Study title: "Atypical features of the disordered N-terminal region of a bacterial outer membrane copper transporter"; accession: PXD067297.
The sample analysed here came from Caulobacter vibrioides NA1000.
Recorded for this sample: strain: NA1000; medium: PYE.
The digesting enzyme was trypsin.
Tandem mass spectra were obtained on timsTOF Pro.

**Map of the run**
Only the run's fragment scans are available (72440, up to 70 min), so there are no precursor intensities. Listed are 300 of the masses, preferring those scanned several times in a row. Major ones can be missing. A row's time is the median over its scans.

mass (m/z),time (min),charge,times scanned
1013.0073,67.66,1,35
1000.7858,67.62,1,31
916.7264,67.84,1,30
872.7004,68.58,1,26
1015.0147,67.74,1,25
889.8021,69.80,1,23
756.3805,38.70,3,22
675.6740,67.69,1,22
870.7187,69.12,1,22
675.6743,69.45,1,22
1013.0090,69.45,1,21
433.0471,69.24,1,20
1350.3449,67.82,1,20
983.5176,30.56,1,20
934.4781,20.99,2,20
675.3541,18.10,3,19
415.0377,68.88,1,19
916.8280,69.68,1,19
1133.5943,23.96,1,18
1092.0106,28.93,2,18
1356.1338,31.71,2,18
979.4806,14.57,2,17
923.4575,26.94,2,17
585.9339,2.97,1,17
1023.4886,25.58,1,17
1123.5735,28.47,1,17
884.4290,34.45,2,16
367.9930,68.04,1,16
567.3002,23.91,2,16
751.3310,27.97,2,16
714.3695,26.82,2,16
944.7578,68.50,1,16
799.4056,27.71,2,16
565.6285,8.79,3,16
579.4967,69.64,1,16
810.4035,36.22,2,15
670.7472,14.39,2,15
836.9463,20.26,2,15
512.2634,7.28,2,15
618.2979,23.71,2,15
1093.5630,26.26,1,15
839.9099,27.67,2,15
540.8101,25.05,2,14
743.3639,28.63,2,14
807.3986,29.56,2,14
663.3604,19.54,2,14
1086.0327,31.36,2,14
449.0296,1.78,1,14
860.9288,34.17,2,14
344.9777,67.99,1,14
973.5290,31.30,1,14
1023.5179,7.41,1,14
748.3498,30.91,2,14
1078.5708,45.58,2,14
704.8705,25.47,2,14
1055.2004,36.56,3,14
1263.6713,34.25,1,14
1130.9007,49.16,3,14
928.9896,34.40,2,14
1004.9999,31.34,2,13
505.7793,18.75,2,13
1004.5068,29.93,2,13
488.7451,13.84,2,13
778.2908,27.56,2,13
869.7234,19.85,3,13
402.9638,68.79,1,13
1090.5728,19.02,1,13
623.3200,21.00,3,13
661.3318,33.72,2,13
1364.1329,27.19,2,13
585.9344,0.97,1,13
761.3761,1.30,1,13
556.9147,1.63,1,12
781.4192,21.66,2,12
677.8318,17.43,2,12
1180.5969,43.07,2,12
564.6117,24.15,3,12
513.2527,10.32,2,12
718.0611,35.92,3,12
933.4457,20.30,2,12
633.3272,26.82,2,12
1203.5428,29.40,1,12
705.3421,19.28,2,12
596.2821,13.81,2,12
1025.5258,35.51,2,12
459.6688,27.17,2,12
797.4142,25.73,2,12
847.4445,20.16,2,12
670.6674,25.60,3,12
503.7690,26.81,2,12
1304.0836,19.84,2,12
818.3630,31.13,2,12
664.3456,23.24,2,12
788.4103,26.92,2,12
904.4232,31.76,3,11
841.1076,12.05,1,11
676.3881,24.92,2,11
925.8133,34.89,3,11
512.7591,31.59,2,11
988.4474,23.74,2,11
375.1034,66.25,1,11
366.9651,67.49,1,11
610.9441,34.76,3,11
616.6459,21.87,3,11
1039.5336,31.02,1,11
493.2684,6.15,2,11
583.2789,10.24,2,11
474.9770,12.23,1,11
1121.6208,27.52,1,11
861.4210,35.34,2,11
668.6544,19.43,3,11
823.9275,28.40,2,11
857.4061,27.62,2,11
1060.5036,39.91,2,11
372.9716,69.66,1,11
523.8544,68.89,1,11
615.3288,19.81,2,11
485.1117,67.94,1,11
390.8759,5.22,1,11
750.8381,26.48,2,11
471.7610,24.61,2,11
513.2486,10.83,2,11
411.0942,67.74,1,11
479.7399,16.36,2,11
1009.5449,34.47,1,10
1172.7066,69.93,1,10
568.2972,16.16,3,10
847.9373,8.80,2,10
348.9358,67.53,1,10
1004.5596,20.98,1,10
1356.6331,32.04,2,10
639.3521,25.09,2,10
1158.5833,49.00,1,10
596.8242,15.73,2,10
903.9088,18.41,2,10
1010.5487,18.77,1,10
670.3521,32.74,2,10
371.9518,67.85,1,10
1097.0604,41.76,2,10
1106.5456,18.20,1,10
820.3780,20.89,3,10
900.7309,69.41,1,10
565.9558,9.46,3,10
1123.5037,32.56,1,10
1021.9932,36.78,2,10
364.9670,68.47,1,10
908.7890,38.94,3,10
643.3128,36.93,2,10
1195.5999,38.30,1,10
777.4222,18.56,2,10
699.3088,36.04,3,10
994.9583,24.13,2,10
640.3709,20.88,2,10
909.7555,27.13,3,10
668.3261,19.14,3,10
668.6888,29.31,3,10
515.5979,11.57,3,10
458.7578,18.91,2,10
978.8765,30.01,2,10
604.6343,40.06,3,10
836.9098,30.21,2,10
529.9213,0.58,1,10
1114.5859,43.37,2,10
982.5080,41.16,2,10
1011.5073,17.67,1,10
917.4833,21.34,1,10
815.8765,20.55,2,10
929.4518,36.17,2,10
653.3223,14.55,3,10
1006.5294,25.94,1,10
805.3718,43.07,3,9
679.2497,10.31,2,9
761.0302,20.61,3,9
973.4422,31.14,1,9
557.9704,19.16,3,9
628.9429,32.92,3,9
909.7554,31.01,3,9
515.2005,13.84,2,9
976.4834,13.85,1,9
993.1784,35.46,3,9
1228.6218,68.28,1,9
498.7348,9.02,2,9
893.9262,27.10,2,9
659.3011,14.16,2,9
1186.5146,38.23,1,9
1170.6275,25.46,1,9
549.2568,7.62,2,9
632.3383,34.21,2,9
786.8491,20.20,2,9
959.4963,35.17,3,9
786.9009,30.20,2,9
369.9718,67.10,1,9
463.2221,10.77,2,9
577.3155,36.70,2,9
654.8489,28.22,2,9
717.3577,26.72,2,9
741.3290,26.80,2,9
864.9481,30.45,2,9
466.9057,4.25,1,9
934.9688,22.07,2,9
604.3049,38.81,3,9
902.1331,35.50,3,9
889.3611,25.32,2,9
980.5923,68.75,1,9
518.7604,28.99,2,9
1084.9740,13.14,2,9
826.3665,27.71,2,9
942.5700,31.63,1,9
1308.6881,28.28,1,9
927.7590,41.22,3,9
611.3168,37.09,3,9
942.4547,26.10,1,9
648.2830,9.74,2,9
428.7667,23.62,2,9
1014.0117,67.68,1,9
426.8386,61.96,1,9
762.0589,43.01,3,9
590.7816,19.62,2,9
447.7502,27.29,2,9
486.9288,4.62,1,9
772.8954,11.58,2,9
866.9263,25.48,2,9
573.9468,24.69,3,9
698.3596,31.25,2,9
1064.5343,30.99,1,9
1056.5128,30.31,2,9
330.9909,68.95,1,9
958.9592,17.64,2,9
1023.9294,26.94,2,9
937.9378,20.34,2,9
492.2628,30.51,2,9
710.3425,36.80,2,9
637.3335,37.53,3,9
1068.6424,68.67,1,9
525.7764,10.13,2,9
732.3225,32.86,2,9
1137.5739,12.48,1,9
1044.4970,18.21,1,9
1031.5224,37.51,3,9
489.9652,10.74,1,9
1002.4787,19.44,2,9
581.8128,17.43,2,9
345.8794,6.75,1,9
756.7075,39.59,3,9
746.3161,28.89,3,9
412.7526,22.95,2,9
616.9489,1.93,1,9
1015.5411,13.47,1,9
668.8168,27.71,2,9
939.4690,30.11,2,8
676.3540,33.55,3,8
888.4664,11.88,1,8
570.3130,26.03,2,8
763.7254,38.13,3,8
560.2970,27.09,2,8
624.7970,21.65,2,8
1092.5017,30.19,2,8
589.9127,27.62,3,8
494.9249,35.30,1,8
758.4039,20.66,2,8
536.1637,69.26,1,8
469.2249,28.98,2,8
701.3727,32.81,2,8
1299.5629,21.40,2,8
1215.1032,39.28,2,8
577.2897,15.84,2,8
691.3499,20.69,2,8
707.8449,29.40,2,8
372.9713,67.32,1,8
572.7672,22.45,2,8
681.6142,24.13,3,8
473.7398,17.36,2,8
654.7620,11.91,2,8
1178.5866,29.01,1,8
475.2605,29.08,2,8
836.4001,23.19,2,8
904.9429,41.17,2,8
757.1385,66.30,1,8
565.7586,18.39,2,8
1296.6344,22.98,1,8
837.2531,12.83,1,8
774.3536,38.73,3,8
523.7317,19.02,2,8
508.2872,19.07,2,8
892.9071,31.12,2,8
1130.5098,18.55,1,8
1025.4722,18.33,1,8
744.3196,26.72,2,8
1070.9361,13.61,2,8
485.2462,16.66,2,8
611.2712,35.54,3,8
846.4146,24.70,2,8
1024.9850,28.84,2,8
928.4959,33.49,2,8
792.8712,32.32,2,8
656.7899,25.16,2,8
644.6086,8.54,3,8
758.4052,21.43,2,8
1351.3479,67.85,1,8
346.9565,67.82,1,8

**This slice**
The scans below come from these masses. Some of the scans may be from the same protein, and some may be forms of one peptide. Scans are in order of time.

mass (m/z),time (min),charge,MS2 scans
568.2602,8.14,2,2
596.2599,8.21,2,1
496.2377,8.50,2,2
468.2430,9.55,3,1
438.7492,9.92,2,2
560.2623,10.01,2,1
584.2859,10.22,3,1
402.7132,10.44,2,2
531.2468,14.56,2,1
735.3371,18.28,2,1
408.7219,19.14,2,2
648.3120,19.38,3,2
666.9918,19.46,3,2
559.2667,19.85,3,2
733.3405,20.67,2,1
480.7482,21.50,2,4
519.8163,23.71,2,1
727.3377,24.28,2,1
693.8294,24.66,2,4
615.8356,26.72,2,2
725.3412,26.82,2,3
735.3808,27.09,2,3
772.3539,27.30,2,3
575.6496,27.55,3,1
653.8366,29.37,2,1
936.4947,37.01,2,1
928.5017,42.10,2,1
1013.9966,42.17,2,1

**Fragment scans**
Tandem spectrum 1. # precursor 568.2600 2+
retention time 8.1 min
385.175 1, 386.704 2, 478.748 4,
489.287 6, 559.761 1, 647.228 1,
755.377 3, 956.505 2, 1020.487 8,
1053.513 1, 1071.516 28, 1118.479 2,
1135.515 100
Fragment assignments: 1135.515 -> p, 1020.487 -> y9, 489.287 -> y4, 755.377 -> y7-NH3, 386.704 -> y7(2+), 647.228 -> b6
Suggested sequence: DM[Oxidation]TPADTGRR 90%
From: Pilus assembly protein CpaD (cpaD, A0A0H3CB87)

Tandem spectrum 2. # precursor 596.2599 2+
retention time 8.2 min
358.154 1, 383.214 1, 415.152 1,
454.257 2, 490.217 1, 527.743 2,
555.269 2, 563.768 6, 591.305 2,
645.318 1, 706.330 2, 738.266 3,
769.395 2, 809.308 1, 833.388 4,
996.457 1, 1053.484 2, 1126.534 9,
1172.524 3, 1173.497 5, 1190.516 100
Fragment assignments: 738.266 -> b7, 706.330 -> y6, 454.257 -> y4, 591.305 -> y5, 383.214 -> y3, 490.217 -> y9(2+), 809.308 -> b8, 415.152 -> b4
Suggested sequence: [Gln->pyro-Glu]-QTSDADHAAHR 90%
From: DUF4282 domain-containing protein (CCNA_00961, A0A0H3C623)

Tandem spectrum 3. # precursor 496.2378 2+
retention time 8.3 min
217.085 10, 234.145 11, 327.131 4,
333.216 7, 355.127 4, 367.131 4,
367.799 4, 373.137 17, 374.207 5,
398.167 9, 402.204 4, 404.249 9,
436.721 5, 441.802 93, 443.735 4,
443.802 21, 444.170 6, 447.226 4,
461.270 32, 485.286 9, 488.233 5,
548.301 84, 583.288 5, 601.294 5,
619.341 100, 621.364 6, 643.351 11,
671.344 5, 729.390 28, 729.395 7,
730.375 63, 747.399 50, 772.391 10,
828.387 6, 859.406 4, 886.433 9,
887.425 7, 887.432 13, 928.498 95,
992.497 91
Fragment assignments: 619.341 -> y7, 548.301 -> y6, 730.375 -> y8-NH3, 747.399 -> y8, 461.270 -> y5, 729.390 -> y8-H2O, 373.137 -> b3, 234.145 -> y2, 217.085 -> a2, 404.249 -> y4, 333.216 -> y3, 444.170 -> b4, 374.207 -> y8(2+), 355.127 -> b3-H2O, 859.406 -> y9-NH3
Suggested sequence: DEQASGAVSK 99%
From: Pilus assembly protein CpaD (cpaD, A0A0H3CB87)

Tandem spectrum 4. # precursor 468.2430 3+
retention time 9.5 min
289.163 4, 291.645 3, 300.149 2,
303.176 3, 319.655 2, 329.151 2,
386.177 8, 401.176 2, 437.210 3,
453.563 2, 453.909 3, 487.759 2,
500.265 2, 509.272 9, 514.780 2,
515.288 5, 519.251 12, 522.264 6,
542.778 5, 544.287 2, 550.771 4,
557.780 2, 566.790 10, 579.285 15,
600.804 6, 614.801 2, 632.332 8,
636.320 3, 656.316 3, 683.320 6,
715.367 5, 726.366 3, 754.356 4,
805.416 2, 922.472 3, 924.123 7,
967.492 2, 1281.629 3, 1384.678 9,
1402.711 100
Fragment assignments: 1402.711 -> p, 579.285 -> b11(2+), 519.251 -> y5, 566.790 -> y11(2+), 509.272 -> y10(2+), 386.177 -> b3, 632.332 -> y6, 683.320 -> b6-NH3, 550.771 -> b10(2+), 754.356 -> b7-NH3, 636.320 -> y12-NH3(2+), 303.176 -> y3, 291.645 -> b5-NH3(2+), 557.780 -> y11-H2O(2+), 500.265 -> y10-H2O(2+), 967.492 -> b9-H2O, 614.801 -> b12(2+), 300.149 -> b5(2+), 401.176 -> y4-NH3
Suggested sequence: NRN[Deamidated]GRTAITDGAR 99%
From: Peptidoglycan-associated lipoprotein (pal, A0A0H3CC28)

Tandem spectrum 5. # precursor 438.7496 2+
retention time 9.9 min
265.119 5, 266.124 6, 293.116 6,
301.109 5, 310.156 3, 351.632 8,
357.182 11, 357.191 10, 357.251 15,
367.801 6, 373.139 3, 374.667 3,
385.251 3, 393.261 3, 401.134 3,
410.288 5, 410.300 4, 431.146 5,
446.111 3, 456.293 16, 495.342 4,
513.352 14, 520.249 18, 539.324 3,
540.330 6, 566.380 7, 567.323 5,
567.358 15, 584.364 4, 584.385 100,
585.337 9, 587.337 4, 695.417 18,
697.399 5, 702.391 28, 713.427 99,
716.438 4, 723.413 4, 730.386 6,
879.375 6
Fragment assignments: 584.385 -> y5, 713.427 -> y6, 702.391 -> a6, 695.417 -> y6-H2O, 520.249 -> b4, 357.251 -> y3, 567.358 -> y5-NH3, 513.352 -> y4, 357.182 -> b6-NH3(2+), 293.116 -> b2, 730.386 -> b6, 265.119 -> a2, 495.342 -> y4-H2O
Suggested sequence: YEARPIK 99%
From: Pilus assembly protein CpaD (cpaD, A0A0H3CB87)

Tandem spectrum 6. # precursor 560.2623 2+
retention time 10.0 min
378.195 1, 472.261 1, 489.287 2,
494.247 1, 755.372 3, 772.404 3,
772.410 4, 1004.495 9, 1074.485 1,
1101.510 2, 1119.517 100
Fragment assignments: 1119.517 -> p, 1004.495 -> y9, 772.404 -> y7, 755.372 -> y7-NH3, 489.287 -> y4, 378.195 -> y7-NH3(2+), 494.247 -> y9-NH3(2+), 472.261 -> y4-NH3
Suggested sequence: DMTPADTGRR 90%
From: Pilus assembly protein CpaD (cpaD, A0A0H3CB87)

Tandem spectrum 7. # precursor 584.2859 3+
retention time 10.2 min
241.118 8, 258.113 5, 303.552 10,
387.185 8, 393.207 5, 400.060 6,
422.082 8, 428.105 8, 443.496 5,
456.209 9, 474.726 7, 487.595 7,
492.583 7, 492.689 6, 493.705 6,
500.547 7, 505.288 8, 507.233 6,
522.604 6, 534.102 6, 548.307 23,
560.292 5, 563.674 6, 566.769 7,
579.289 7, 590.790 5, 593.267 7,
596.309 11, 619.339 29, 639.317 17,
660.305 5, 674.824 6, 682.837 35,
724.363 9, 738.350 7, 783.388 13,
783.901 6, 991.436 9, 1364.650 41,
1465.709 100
Fragment assignments: 1465.709 -> y15, 1364.650 -> y14, 682.837 -> y14(2+), 619.339 -> y7, 548.307 -> y6, 639.317 -> y13(2+), 456.209 -> b5-H2O, 724.363 -> y15-H2O(2+), 387.185 -> b4, 566.769 -> b11(2+), 593.267 -> b12-H2O(2+), 560.292 -> y11(2+)
Suggested sequence: GEVTSSAKDEQASGAVSK 90%
From: Pilus assembly protein CpaD (cpaD, A0A0H3CB87)

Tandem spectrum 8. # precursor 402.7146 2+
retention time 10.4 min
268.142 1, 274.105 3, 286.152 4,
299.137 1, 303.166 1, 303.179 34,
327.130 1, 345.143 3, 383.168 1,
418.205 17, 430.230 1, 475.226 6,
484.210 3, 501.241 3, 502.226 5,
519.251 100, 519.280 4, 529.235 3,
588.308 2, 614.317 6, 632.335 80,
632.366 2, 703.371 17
Relative to scan 4, the neutral mass is about 598.29 Da lighter. Shared peaks include that scan's y3, y5 and y6.
Fragment assignments: 519.251 -> y5, 632.335 -> y6, 303.179 -> y3, 703.371 -> y7, 418.205 -> y4, 502.226 -> y5-NH3, 286.152 -> y3-NH3, 274.105 -> TDG internal, 345.143 -> TDGA internal, 501.241 -> y5-H2O
Suggested sequence: TAITDGAR 99%
From: Peptidoglycan-associated lipoprotein (pal, A0A0H3CC28)

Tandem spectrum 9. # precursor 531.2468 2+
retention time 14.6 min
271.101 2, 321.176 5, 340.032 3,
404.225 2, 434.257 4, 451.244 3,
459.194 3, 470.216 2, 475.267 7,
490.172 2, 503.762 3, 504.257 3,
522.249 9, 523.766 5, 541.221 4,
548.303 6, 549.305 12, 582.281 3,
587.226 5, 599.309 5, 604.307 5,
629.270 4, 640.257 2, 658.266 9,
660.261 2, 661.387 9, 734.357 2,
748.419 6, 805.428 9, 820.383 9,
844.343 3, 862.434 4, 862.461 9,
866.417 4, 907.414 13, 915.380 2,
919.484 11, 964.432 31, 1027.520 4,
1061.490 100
Fragment assignments: 1061.490 -> p, 964.432 -> y9, 907.414 -> y8, 820.383 -> y7, 658.266 -> b7, 475.267 -> y4, 587.226 -> b6, 604.307 -> y5, 844.343 -> b8, 640.257 -> b7-H2O, 915.380 -> b9, 404.225 -> y3
Suggested sequence: PGSSEEAWAK 99%
From: Peptidoglycan-associated lipoprotein (pal, A0A0H3CC28)

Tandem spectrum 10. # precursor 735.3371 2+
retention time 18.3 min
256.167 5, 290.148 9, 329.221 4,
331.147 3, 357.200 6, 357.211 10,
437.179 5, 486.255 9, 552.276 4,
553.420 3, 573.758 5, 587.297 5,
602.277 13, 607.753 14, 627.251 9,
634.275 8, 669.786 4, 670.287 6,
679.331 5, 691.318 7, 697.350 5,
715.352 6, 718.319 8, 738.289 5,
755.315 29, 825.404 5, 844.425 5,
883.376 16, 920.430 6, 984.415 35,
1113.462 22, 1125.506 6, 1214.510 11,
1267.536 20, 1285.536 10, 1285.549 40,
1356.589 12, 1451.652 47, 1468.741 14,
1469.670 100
Fragment assignments: 1469.670 -> p, 1285.549 -> y10, 984.415 -> y7, 755.315 -> y5, 1113.462 -> y8, 1267.536 -> y10-H2O, 883.376 -> y6, 607.753 -> y9(2+), 1356.589 -> y11, 1214.510 -> y9, 357.211 -> b4, 627.251 -> y4, 290.148 -> y2, 486.255 -> b5, 634.275 -> y10-H2O(2+), 691.318 -> y5-CH4SO, 715.352 -> b7, 670.287 -> y11-NH3(2+), 825.404 -> b8-H2O, 697.350 -> b7-H2O, 256.167 -> b3, 587.297 -> b6, 738.289 -> y5-NH3, 437.179 -> y3, 329.221 -> a4, 669.786 -> y11-H2O(2+)
Suggested sequence: LAATETQQW[Trp->Kynurenin]M[Oxidation]DR 90%
From: Pilus assembly protein CpaD (cpaD, A0A0H3CB87)

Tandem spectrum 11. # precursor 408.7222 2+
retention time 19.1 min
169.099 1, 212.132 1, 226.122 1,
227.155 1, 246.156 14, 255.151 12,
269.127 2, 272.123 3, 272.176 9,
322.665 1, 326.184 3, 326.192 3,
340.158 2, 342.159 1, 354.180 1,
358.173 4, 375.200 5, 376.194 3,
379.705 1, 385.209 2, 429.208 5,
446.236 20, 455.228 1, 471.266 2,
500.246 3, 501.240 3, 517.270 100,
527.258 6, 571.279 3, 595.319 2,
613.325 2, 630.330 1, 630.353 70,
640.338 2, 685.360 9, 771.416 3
Fragment assignments: 517.270 -> y5, 630.353 -> y6, 446.236 -> y4, 246.156 -> y2, 272.176 -> a2, 429.208 -> y4-NH3, 375.200 -> y3, 358.173 -> y3-NH3, 500.246 -> y5-NH3, 571.279 -> b5, 272.123 -> AAE internal, 613.325 -> y6-NH3, 385.209 -> LAAE internal
Suggested sequence: WLAAEAR 99%
From: Pilus assembly protein CpaD (cpaD, A0A0H3CB87)

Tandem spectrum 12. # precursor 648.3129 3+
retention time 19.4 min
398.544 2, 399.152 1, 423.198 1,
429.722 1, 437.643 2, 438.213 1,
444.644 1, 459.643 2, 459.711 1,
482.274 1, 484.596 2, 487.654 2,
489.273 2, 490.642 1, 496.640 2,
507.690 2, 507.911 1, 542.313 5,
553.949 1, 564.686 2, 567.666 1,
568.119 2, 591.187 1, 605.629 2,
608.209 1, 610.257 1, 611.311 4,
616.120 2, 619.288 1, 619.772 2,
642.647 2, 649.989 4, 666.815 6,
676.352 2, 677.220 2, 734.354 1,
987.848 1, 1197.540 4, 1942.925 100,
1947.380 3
Fragment assignments: 1942.925 -> p, 666.815 -> y12(2+), 611.311 -> b5, 1197.540 -> b11, 489.273 -> y4, 642.647 -> p-NH3(3+)
Suggested sequence: ERPIDPGSSEEAWAKN[Deamidated]R 50%
From: Peptidoglycan-associated lipoprotein (pal, A0A0H3CC28), if the peptide is right

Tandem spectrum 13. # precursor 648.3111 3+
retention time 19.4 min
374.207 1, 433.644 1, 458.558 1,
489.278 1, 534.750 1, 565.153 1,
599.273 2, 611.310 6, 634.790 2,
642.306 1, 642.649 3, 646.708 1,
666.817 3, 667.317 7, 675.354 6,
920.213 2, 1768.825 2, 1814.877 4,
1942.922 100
Fragment assignments: 1942.922 -> p, 675.354 -> y5, 611.310 -> b5, 666.817 -> y12(2+), 642.649 -> p-NH3(3+), 599.273 -> b11(2+), 634.790 -> b12(2+), 1768.825 -> b16, 489.278 -> y4, 534.750 -> b10(2+), 642.306 -> p-H2O(3+)
Suggested sequence: ERPIDPGSSEEAWAKN[Deamidated]R 85%
From: Peptidoglycan-associated lipoprotein (pal, A0A0H3CC28)

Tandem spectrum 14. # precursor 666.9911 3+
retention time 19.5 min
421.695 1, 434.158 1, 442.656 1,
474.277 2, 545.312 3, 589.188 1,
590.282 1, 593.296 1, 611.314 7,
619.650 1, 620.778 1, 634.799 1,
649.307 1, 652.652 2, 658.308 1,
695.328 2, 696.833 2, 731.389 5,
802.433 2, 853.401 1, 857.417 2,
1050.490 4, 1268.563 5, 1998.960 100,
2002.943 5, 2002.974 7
Fragment assignments: 1998.960 -> p, 611.314 -> b5, 731.389 -> y5, 1268.563 -> b12, 1050.490 -> b10-H2O, 545.312 -> y4, 802.433 -> y6, 474.277 -> y3, 857.417 -> y15(2+), 634.799 -> b12(2+), 593.296 -> b5-H2O
Suggested sequence: ERPIDPGSSEEAWAK[Carbamidomethyl]NR 40%
From: Peptidoglycan-associated lipoprotein (pal, A0A0H3CC28), if the peptide is right

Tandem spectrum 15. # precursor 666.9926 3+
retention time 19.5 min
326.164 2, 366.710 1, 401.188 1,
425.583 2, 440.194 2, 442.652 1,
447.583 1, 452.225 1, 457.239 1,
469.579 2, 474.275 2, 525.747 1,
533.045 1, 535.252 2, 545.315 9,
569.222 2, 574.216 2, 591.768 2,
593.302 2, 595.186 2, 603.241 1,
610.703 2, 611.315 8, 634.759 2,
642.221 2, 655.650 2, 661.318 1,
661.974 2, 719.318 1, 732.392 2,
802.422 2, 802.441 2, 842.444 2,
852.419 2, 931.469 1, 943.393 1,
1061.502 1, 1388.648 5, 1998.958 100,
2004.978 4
Fragment assignments: 1998.958 -> p, 545.315 -> y4, 611.315 -> b5, 1388.648 -> y12, 474.275 -> y3, 852.419 -> b8, 802.422 -> y6, 593.302 -> b5-H2O, 719.318 -> b13-NH3(2+), 931.469 -> y7, 525.747 -> b10-H2O(2+), 661.318 -> p-NH3(3+), 457.239 -> y7-H2O(2+)
Suggested sequence: ERPIDPGSSEEAWAK[Carbamidomethyl]NR 40%
From: Peptidoglycan-associated lipoprotein (pal, A0A0H3CC28), if the peptide is right

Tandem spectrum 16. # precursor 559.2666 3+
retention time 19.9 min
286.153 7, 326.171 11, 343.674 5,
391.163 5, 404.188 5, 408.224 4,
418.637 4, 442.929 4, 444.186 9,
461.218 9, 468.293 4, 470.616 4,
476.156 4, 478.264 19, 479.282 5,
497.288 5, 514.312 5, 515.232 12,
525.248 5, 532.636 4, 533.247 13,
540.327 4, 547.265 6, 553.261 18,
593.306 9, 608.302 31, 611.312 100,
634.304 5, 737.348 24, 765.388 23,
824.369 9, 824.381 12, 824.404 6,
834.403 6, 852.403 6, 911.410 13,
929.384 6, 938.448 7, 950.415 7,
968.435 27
Compared with scan 13, this peptide measures about 267.13 Da lighter. The peaks in common include scan 13's b5. Moved by the same mass, divided by the ion's charge: that scan's y5 to 408.224 (y3 here), y12(2+) to 533.247 (y10(2+) here).
Fragment assignments: 611.312 -> b5, 608.302 -> y5, 968.435 -> y9, 737.348 -> y6, 765.388 -> b7, 553.261 -> p-H2O(3+), 911.410 -> y8, 533.247 -> y10(2+), 824.381 -> y7, 326.171 -> PID internal, 593.306 -> b5-H2O, 461.218 -> b9-H2O(2+), 950.415 -> y9-H2O, 286.153 -> b2, 834.403 -> b8-H2O, 391.163 -> EAW[Trp->Kynurenin] internal, 408.224 -> y3
Suggested sequence: ERPIDPGSSEEAW[Trp->Kynurenin]AK 85%
From: Peptidoglycan-associated lipoprotein (pal, A0A0H3CC28)

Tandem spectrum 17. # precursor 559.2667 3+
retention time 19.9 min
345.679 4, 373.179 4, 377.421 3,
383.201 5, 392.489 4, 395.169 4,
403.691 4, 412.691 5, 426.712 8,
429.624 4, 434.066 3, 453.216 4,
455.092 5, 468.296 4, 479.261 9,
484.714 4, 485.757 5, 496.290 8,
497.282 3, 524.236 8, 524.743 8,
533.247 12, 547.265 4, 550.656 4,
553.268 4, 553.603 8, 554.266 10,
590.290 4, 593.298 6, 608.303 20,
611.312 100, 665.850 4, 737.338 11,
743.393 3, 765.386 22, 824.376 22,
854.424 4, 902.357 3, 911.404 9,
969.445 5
The same precursor as scan 16 and at about the same time. Recurring here: scan 16's b5, b7, y5, y6, y7, y8 and y10(2+).
Fragment assignments: 611.312 -> b5, 765.386 -> b7, 824.376 -> y7, 608.303 -> y5, 533.247 -> y10(2+), 737.338 -> y6, 911.404 -> y8, 479.261 -> y4, 524.743 -> y10-H2O(2+) M+1, 553.603 -> p-H2O(3+) M+1, 496.290 -> b4, 524.236 -> y10-H2O(2+), 426.712 -> b8(2+), 593.298 -> b5-H2O, 383.201 -> b3, 412.691 -> y7(2+), 345.679 -> b6-H2O(2+), 590.290 -> y5-H2O, 553.268 -> p-H2O(3+), 403.691 -> y7-H2O(2+), 484.714 -> y9(2+)
Suggested sequence: ERPIDPGSSEEAW[Trp->Kynurenin]AK 85%
From: Peptidoglycan-associated lipoprotein (pal, A0A0H3CC28)

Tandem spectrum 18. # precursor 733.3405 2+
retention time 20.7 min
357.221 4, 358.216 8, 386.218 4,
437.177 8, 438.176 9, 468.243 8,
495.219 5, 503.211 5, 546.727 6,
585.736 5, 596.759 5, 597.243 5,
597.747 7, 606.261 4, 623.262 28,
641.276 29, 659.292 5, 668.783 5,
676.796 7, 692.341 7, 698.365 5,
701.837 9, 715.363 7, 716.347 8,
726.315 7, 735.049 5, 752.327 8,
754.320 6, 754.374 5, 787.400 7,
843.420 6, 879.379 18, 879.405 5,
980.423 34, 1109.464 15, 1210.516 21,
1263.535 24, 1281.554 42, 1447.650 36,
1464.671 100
Compared with scan 10, this peptide measures about 3.99 Da lighter. Shared peaks include that scan's b7 and y3. Moved by the same mass: that scan's y4 to 623.262, y6 to 879.379, y7 to 980.423, y8 to 1109.464, y9 to 1210.516.
Fragment assignments: 1281.554 -> y10, 980.423 -> y7, 641.276 -> y10(2+), 623.262 -> y4, 1263.535 -> y10-H2O, 1210.516 -> y9, 879.379 -> y6, 1109.464 -> y8, 437.177 -> y3, 468.243 -> b5-H2O, 597.747 -> y9-NH3(2+) M+1, 715.363 -> b7, 676.796 -> y11(2+), 546.727 -> y8-NH3(2+), 843.420 -> b8, 597.243 -> y9-NH3(2+), 596.759 -> y9-H2O(2+)
Suggested sequence: LAATETQQWM[Oxidation]DR 99%
From: Pilus assembly protein CpaD (cpaD, A0A0H3CB87)

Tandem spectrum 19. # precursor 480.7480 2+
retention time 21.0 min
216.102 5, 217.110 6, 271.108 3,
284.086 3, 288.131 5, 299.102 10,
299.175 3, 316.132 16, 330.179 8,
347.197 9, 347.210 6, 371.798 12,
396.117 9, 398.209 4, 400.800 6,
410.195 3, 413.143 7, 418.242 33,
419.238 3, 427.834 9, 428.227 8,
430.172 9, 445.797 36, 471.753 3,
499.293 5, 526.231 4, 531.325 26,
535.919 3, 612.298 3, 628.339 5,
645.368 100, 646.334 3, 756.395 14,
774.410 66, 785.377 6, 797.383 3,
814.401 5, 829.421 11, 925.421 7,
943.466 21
Fragment assignments: 645.368 -> y6, 774.410 -> y7, 418.242 -> y4, 531.325 -> y5, 316.132 -> b2, 756.395 -> y7-H2O, 430.172 -> b3, 330.179 -> y3-NH3, 413.143 -> b3-NH3, 628.339 -> y6-NH3, 288.131 -> a2, 526.231 -> b4-NH3
Suggested sequence: WENLAATR 99%
From: Pilus assembly protein CpaD (cpaD, A0A0H3CB87)

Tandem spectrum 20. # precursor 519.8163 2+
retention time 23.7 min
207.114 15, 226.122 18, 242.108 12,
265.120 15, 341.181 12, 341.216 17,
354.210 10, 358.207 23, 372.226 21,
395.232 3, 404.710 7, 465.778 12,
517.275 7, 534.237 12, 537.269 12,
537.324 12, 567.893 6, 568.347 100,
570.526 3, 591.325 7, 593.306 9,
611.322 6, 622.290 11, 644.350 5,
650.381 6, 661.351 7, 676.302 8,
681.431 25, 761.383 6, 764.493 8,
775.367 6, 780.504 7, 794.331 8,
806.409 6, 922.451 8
Fragment assignments: 568.347 -> b6, 681.431 -> b7, 358.207 -> y3, 341.216 -> b4, 341.181 -> y3-NH3
Suggested sequence: GLVANLLNPK 70%
From: Amino acid efflux permease (CCNA_02092, A0A0H3C9H5), if the peptide is right

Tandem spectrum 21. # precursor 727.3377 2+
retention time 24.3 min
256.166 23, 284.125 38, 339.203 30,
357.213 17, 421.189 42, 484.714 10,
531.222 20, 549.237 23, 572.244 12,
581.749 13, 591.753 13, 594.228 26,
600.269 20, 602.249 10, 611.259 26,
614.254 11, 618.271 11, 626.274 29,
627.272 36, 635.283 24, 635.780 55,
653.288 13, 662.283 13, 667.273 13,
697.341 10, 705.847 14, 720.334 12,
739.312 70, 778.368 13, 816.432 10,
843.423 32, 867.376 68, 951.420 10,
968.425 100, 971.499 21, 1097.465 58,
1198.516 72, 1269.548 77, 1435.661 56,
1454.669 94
Compared with scan 10, this peptide measures about 16.00 Da lighter. Recurring here: scan 10's b3 and b4. Moved by the same mass: scan 10's y3 to 421.189, y4 to 611.259, y5 to 739.312, y6 to 867.376, y7 to 968.425.
Fragment assignments: 968.425 -> y7, 1269.548 -> y10, 1198.516 -> y9, 739.312 -> y5, 867.376 -> y6, 1097.465 -> y8, 421.189 -> y3, 843.423 -> b8, 339.203 -> b4-H2O, 626.274 -> y10-H2O(2+), 594.228 -> y4-NH3, 611.259 -> y4, 635.283 -> y10(2+), 256.166 -> b3, 549.237 -> y8(2+), 357.213 -> b4, 662.283 -> y11-NH3(2+), 484.714 -> y7(2+), 697.341 -> b7-H2O
Suggested sequence: LAATETQQW[Trp->Kynurenin]MDR 90%
From: Pilus assembly protein CpaD (cpaD, A0A0H3CB87)

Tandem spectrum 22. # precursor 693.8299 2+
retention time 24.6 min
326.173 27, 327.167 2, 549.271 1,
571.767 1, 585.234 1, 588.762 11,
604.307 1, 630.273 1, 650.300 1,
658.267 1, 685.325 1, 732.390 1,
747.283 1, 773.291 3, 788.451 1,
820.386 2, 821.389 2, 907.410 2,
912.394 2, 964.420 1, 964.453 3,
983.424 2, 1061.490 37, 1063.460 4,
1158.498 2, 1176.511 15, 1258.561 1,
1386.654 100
Compared with scan 9, the neutral mass is about 325.17 Da heavier. The peaks in common include scan 9's y5, y7, y8 and y9. Moved by the same mass: that scan's b6 to 912.394 (b9 here), b7 to 983.424 (b10 here).
Fragment assignments: 1386.654 -> p, 1061.490 -> y10, 326.173 -> b3, 1176.511 -> y11, 588.762 -> y11(2+), 964.453 -> y9, 983.424 -> b10, 1158.498 -> y11-H2O, 820.386 -> y7, 907.410 -> y8, 912.394 -> b9, 685.325 -> p-NH3(2+), 604.307 -> y5, 549.271 -> b6-H2O
Suggested sequence: PIDPGSSEEAWAK 99%
From: Peptidoglycan-associated lipoprotein (pal, A0A0H3CC28)

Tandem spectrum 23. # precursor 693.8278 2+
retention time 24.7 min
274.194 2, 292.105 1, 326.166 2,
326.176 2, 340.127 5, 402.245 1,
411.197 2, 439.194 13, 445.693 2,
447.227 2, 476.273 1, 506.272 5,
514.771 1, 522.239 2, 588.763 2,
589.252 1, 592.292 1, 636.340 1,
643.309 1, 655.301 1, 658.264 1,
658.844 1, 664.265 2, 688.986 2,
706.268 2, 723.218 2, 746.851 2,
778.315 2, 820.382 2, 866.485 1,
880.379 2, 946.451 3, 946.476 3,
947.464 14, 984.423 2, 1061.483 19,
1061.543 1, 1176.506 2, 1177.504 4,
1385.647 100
Fragment assignments: 1061.483 -> y10, 326.176 -> b3, 588.763 -> y11(2+), 1176.506 -> y11, 820.382 -> y7, 445.693 -> y8-NH3(2+), 522.239 -> y10-H2O(2+)
Suggested sequence: PIDPGSSEEAWAK 45%
From: Peptidoglycan-associated lipoprotein (pal, A0A0H3CC28), if the peptide is right

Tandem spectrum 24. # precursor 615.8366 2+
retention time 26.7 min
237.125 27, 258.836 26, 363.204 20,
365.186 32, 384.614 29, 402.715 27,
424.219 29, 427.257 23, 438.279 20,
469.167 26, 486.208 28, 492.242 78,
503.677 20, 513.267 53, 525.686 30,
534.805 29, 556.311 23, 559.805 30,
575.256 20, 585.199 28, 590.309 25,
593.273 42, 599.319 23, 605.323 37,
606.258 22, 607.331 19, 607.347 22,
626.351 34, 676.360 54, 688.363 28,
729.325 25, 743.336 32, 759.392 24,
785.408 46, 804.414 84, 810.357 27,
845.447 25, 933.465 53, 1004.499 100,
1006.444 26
Fragment assignments: 1004.499 -> y9, 804.414 -> y7, 492.242 -> y4, 676.360 -> y6, 933.465 -> y8, 605.323 -> y5, 626.351 -> b6, 402.715 -> y7(2+), 427.257 -> b4, 363.204 -> y3, 607.331 -> p-NH3(2+)
Suggested sequence: LLAEQALETSR 99%
From: Sensory/regulatory protein RpfC (CCNA_02752, A0A0H3CD08)

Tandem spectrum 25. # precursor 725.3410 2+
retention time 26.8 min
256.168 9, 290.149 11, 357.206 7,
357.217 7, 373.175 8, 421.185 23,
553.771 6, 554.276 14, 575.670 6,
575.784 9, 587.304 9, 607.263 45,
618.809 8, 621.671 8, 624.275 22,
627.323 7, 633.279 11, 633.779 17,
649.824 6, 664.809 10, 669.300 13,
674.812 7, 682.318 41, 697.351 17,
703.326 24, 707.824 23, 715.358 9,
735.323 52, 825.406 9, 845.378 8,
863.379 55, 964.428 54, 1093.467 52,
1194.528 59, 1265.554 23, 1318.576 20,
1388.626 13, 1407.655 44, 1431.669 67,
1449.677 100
Against scan 21, this peptide measures about 3.99 Da lighter. Recurring here: that scan's b3, b4 and y3. Shifted by that mass: that scan's y4 to 607.263, y5 to 735.323, y6 to 863.379, y7 to 964.428, y8 to 1093.467.
Fragment assignments: 1449.677 -> p, 1194.528 -> y9, 863.379 -> y6, 964.428 -> y7, 735.323 -> y5, 1093.467 -> y8, 607.263 -> y4, 421.185 -> y3, 1265.554 -> y10, 624.275 -> y10-H2O(2+), 1318.576 -> y11-H2O, 697.351 -> b7-H2O, 290.149 -> y2, 633.279 -> y10(2+), 825.406 -> b8-H2O, 256.168 -> b3, 587.304 -> b6, 715.358 -> b7, 845.378 -> y6-H2O, 357.217 -> b4
Suggested sequence: LAATETQQWMDR 99%
From: Pilus assembly protein CpaD (cpaD, A0A0H3CB87)

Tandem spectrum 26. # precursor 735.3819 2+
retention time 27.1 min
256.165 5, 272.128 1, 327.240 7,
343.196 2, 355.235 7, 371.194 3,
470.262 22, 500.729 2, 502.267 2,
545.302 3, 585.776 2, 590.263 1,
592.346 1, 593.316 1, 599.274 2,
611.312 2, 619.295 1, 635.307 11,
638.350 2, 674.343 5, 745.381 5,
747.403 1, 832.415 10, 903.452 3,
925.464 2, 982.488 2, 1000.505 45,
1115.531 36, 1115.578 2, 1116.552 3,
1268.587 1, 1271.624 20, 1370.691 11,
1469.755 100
Fragment assignments: 1469.755 -> p, 1000.505 -> y10, 1115.531 -> y11, 470.262 -> b5, 1271.624 -> y13, 1370.691 -> y14, 832.415 -> y8, 355.235 -> b4, 327.240 -> a4, 674.343 -> y6, 745.381 -> y7, 256.165 -> b3, 545.302 -> y5, 903.452 -> y9, 371.194 -> VGVD internal, 638.350 -> b7, 925.464 -> b10, 982.488 -> y10-H2O
Suggested sequence: VVGVDPASAEEGAIR 99%
From: Pilus assembly protein CpaD (cpaD, A0A0H3CB87)

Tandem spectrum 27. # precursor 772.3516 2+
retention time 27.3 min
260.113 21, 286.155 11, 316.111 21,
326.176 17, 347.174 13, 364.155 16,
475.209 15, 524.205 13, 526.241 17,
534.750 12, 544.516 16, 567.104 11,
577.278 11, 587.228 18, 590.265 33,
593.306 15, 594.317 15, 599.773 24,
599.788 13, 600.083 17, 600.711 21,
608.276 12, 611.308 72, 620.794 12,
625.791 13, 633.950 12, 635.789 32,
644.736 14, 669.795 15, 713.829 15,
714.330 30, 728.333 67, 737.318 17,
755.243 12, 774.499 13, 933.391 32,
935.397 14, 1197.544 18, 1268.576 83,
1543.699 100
Fragment assignments: 1543.699 -> p, 1268.576 -> b12, 611.308 -> b5, 590.265 -> b11-H2O(2+), 933.391 -> y9, 1197.544 -> b11, 587.228 -> PGSSEE internal, 526.241 -> b10-NH3(2+), 593.306 -> b5-H2O, 625.791 -> b12-H2O(2+), 347.174 -> y3, 534.750 -> b10(2+), 286.155 -> b2
Suggested sequence: ERPIDPGSSEEAWA 75%
From: Peptidoglycan-associated lipoprotein (pal, A0A0H3CC28), if the peptide is right

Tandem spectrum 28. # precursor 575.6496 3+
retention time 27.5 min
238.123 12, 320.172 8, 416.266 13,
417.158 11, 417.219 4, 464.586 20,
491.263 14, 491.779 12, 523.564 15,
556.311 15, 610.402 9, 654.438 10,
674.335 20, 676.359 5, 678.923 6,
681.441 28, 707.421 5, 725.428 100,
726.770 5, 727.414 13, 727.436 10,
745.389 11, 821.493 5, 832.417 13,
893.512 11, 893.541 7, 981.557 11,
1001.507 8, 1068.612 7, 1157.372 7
Against scan 26, this peptide measures about 255.18 Da heavier. Recurring here: scan 26's y6, y7 and y8. Shifted by that mass: that scan's b4 to 610.402 (b6 here), b5 to 725.428 (b7 here), b7 to 893.512 (b9 here).
Fragment assignments: 725.428 -> b7, 674.335 -> y6, 416.266 -> y4, 832.417 -> y8, 893.512 -> b9, 745.389 -> y7, 417.158 -> SAEE internal, 610.402 -> b6, 707.421 -> b7-H2O
Suggested sequence: VRVVGVDPASAEEGAIR 90%
From: Pilus assembly protein CpaD (cpaD, A0A0H3CB87)

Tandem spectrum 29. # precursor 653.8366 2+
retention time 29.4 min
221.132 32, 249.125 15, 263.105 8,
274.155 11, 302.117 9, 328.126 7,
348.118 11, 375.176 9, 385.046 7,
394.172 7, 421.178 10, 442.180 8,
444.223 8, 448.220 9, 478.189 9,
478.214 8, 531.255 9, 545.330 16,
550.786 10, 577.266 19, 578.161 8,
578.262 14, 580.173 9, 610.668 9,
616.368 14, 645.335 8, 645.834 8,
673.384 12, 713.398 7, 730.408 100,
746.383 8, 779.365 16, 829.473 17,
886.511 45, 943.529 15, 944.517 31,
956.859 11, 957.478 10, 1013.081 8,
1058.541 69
Fragment assignments: 730.408 -> y6, 886.511 -> y8, 577.266 -> b6, 829.473 -> y7, 421.178 -> b4, 478.189 -> b5, 645.834 -> p-NH3(2+) M+1, 645.335 -> p-NH3(2+)
Suggested sequence: SDFAGVQDVLQK 90%
From: a variant or close relative of Lumazine-bd-2 family protein (CCNA_03069, A0A0H3CBB5)

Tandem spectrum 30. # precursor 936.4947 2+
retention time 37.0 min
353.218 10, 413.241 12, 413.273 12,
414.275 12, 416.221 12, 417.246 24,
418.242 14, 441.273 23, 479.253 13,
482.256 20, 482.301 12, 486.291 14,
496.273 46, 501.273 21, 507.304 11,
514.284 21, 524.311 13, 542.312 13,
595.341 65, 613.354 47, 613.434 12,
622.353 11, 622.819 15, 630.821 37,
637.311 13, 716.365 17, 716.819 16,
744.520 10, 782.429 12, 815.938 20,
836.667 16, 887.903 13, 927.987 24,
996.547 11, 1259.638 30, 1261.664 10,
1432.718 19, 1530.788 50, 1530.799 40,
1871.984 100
Fragment assignments: 1871.984 -> p, 595.341 -> b6-H2O, 613.354 -> b6, 1530.799 -> y15, 1259.638 -> y12, 417.246 -> y3, 927.987 -> p-NH3(2+), 441.273 -> b4, 716.365 -> y14(2+), 542.312 -> b5, 524.311 -> b5-H2O, 413.273 -> a4, 996.547 -> b10
Suggested sequence: ELVVTAPNTAGAM[Oxidation]AIEIR 90%
From: Pilus assembly protein CpaD (cpaD, A0A0H3CB87)

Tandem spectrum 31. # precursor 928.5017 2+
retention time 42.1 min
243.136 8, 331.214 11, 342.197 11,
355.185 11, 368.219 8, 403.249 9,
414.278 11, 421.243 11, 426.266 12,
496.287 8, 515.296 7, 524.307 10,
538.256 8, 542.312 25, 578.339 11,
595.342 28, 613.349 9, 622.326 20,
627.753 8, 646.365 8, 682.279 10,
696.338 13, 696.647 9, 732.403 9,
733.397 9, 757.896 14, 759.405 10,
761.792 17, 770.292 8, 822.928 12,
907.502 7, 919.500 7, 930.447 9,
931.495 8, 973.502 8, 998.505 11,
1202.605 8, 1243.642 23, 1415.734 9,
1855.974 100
Against scan 30, the neutral mass is about 15.99 Da lighter. Recurring here: scan 30's b5 and b6. Shifted by that mass: that scan's y12 to 1243.642.
Fragment assignments: 1855.974 -> p, 595.342 -> b6-H2O, 542.312 -> b5, 1243.642 -> y12, 622.326 -> y12(2+), 757.896 -> y15(2+), 342.197 -> b3, 524.307 -> b5-H2O, 613.349 -> b6, 732.403 -> y6, 1415.734 -> y14, 243.136 -> b2, 931.495 -> y9, 907.502 -> b9-H2O, 919.500 -> p-H2O(2+)
Suggested sequence: ELVVTAPNTAGAMAIEIR 90%
From: Pilus assembly protein CpaD (cpaD, A0A0H3CB87)

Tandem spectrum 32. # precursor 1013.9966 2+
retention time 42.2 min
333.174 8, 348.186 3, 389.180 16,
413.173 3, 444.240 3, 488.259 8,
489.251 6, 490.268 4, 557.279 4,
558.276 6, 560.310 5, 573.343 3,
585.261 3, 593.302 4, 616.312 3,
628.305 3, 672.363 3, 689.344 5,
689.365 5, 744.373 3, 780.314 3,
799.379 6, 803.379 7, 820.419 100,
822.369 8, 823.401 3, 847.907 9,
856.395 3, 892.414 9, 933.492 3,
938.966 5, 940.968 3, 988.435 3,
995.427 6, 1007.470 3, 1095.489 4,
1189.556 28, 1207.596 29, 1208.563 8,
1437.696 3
Fragment assignments: -
Suggested sequence: no confident match

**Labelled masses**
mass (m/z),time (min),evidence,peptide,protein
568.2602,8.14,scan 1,DM[Oxidation]TPADTGRR,cpaD
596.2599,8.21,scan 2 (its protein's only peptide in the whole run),[Gln->pyro-Glu]-QTSDADHAAHR,DUF4282 domain-containing protein (A0A0H3C623) (rests on one peptide)
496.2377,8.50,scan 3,DEQASGAVSK,cpaD
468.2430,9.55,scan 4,NRN[Deamidated]GRTAITDGAR,pal
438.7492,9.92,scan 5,YEARPIK,cpaD
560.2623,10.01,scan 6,DMTPADTGRR,cpaD
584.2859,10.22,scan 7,GEVTSSAKDEQASGAVSK,cpaD
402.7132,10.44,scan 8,TAITDGAR,pal
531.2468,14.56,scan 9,PGSSEEAWAK,pal
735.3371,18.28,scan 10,LAATETQQW[Trp->Kynurenin]M[Oxidation]DR,cpaD
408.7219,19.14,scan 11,WLAAEAR,cpaD
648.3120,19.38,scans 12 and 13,ERPIDPGSSEEAWAKN[Deamidated]R,pal
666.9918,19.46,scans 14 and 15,ERPIDPGSSEEAWAK[Carbamidomethyl]NR (only a guess),"pal, if the peptide is right"
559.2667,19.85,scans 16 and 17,ERPIDPGSSEEAW[Trp->Kynurenin]AK,pal
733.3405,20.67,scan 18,LAATETQQWM[Oxidation]DR,cpaD
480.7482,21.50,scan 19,WENLAATR,cpaD
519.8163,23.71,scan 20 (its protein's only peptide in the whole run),GLVANLLNPK (uncertain),"Amino acid efflux permease (A0A0H3C9H5), if the peptide is right (rests on one peptide)"
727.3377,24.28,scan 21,LAATETQQW[Trp->Kynurenin]MDR,cpaD
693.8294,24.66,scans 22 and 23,PIDPGSSEEAWAK,pal
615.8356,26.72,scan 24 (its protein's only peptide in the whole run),LLAEQALETSR,Sensory/regulatory protein RpfC (A0A0H3CD08) (rests on one peptide)
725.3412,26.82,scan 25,LAATETQQWMDR,cpaD
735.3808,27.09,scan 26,VVGVDPASAEEGAIR,cpaD
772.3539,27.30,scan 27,ERPIDPGSSEEAWA (uncertain),"pal, if the peptide is right"
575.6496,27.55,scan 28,VRVVGVDPASAEEGAIR,cpaD
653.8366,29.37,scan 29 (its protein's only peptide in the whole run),SDFAGVQDVLQK,a variant or close relative of Lumazine-bd-2 family protein (A0A0H3CBB5) (rests on one peptide)
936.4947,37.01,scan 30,ELVVTAPNTAGAM[Oxidation]AIEIR,cpaD
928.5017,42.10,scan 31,ELVVTAPNTAGAMAIEIR,cpaD
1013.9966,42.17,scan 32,unlabelled,-

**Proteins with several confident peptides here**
- Scans 1, 3, 5, 6, 7, 10, 11, 18, 19, 21, 25, 26, 28, 30 and 31: 10 peptides of Pilus assembly protein CpaD (cpaD, A0A0H3CB87). These scans cover residues 34-45, 79-103, 115-131, 137-143, 148-155, 186-195 and 205-222 of its 225 residues.
- Scans 4, 8, 9, 13, 16, 17 and 22: 6 peptides of Peptidoglycan-associated lipoprotein (pal, A0A0H3CC28). These scans cover residues 161-188 of its 188 residues. Scans 12, 14, 15, 23 and 27 may belong here too.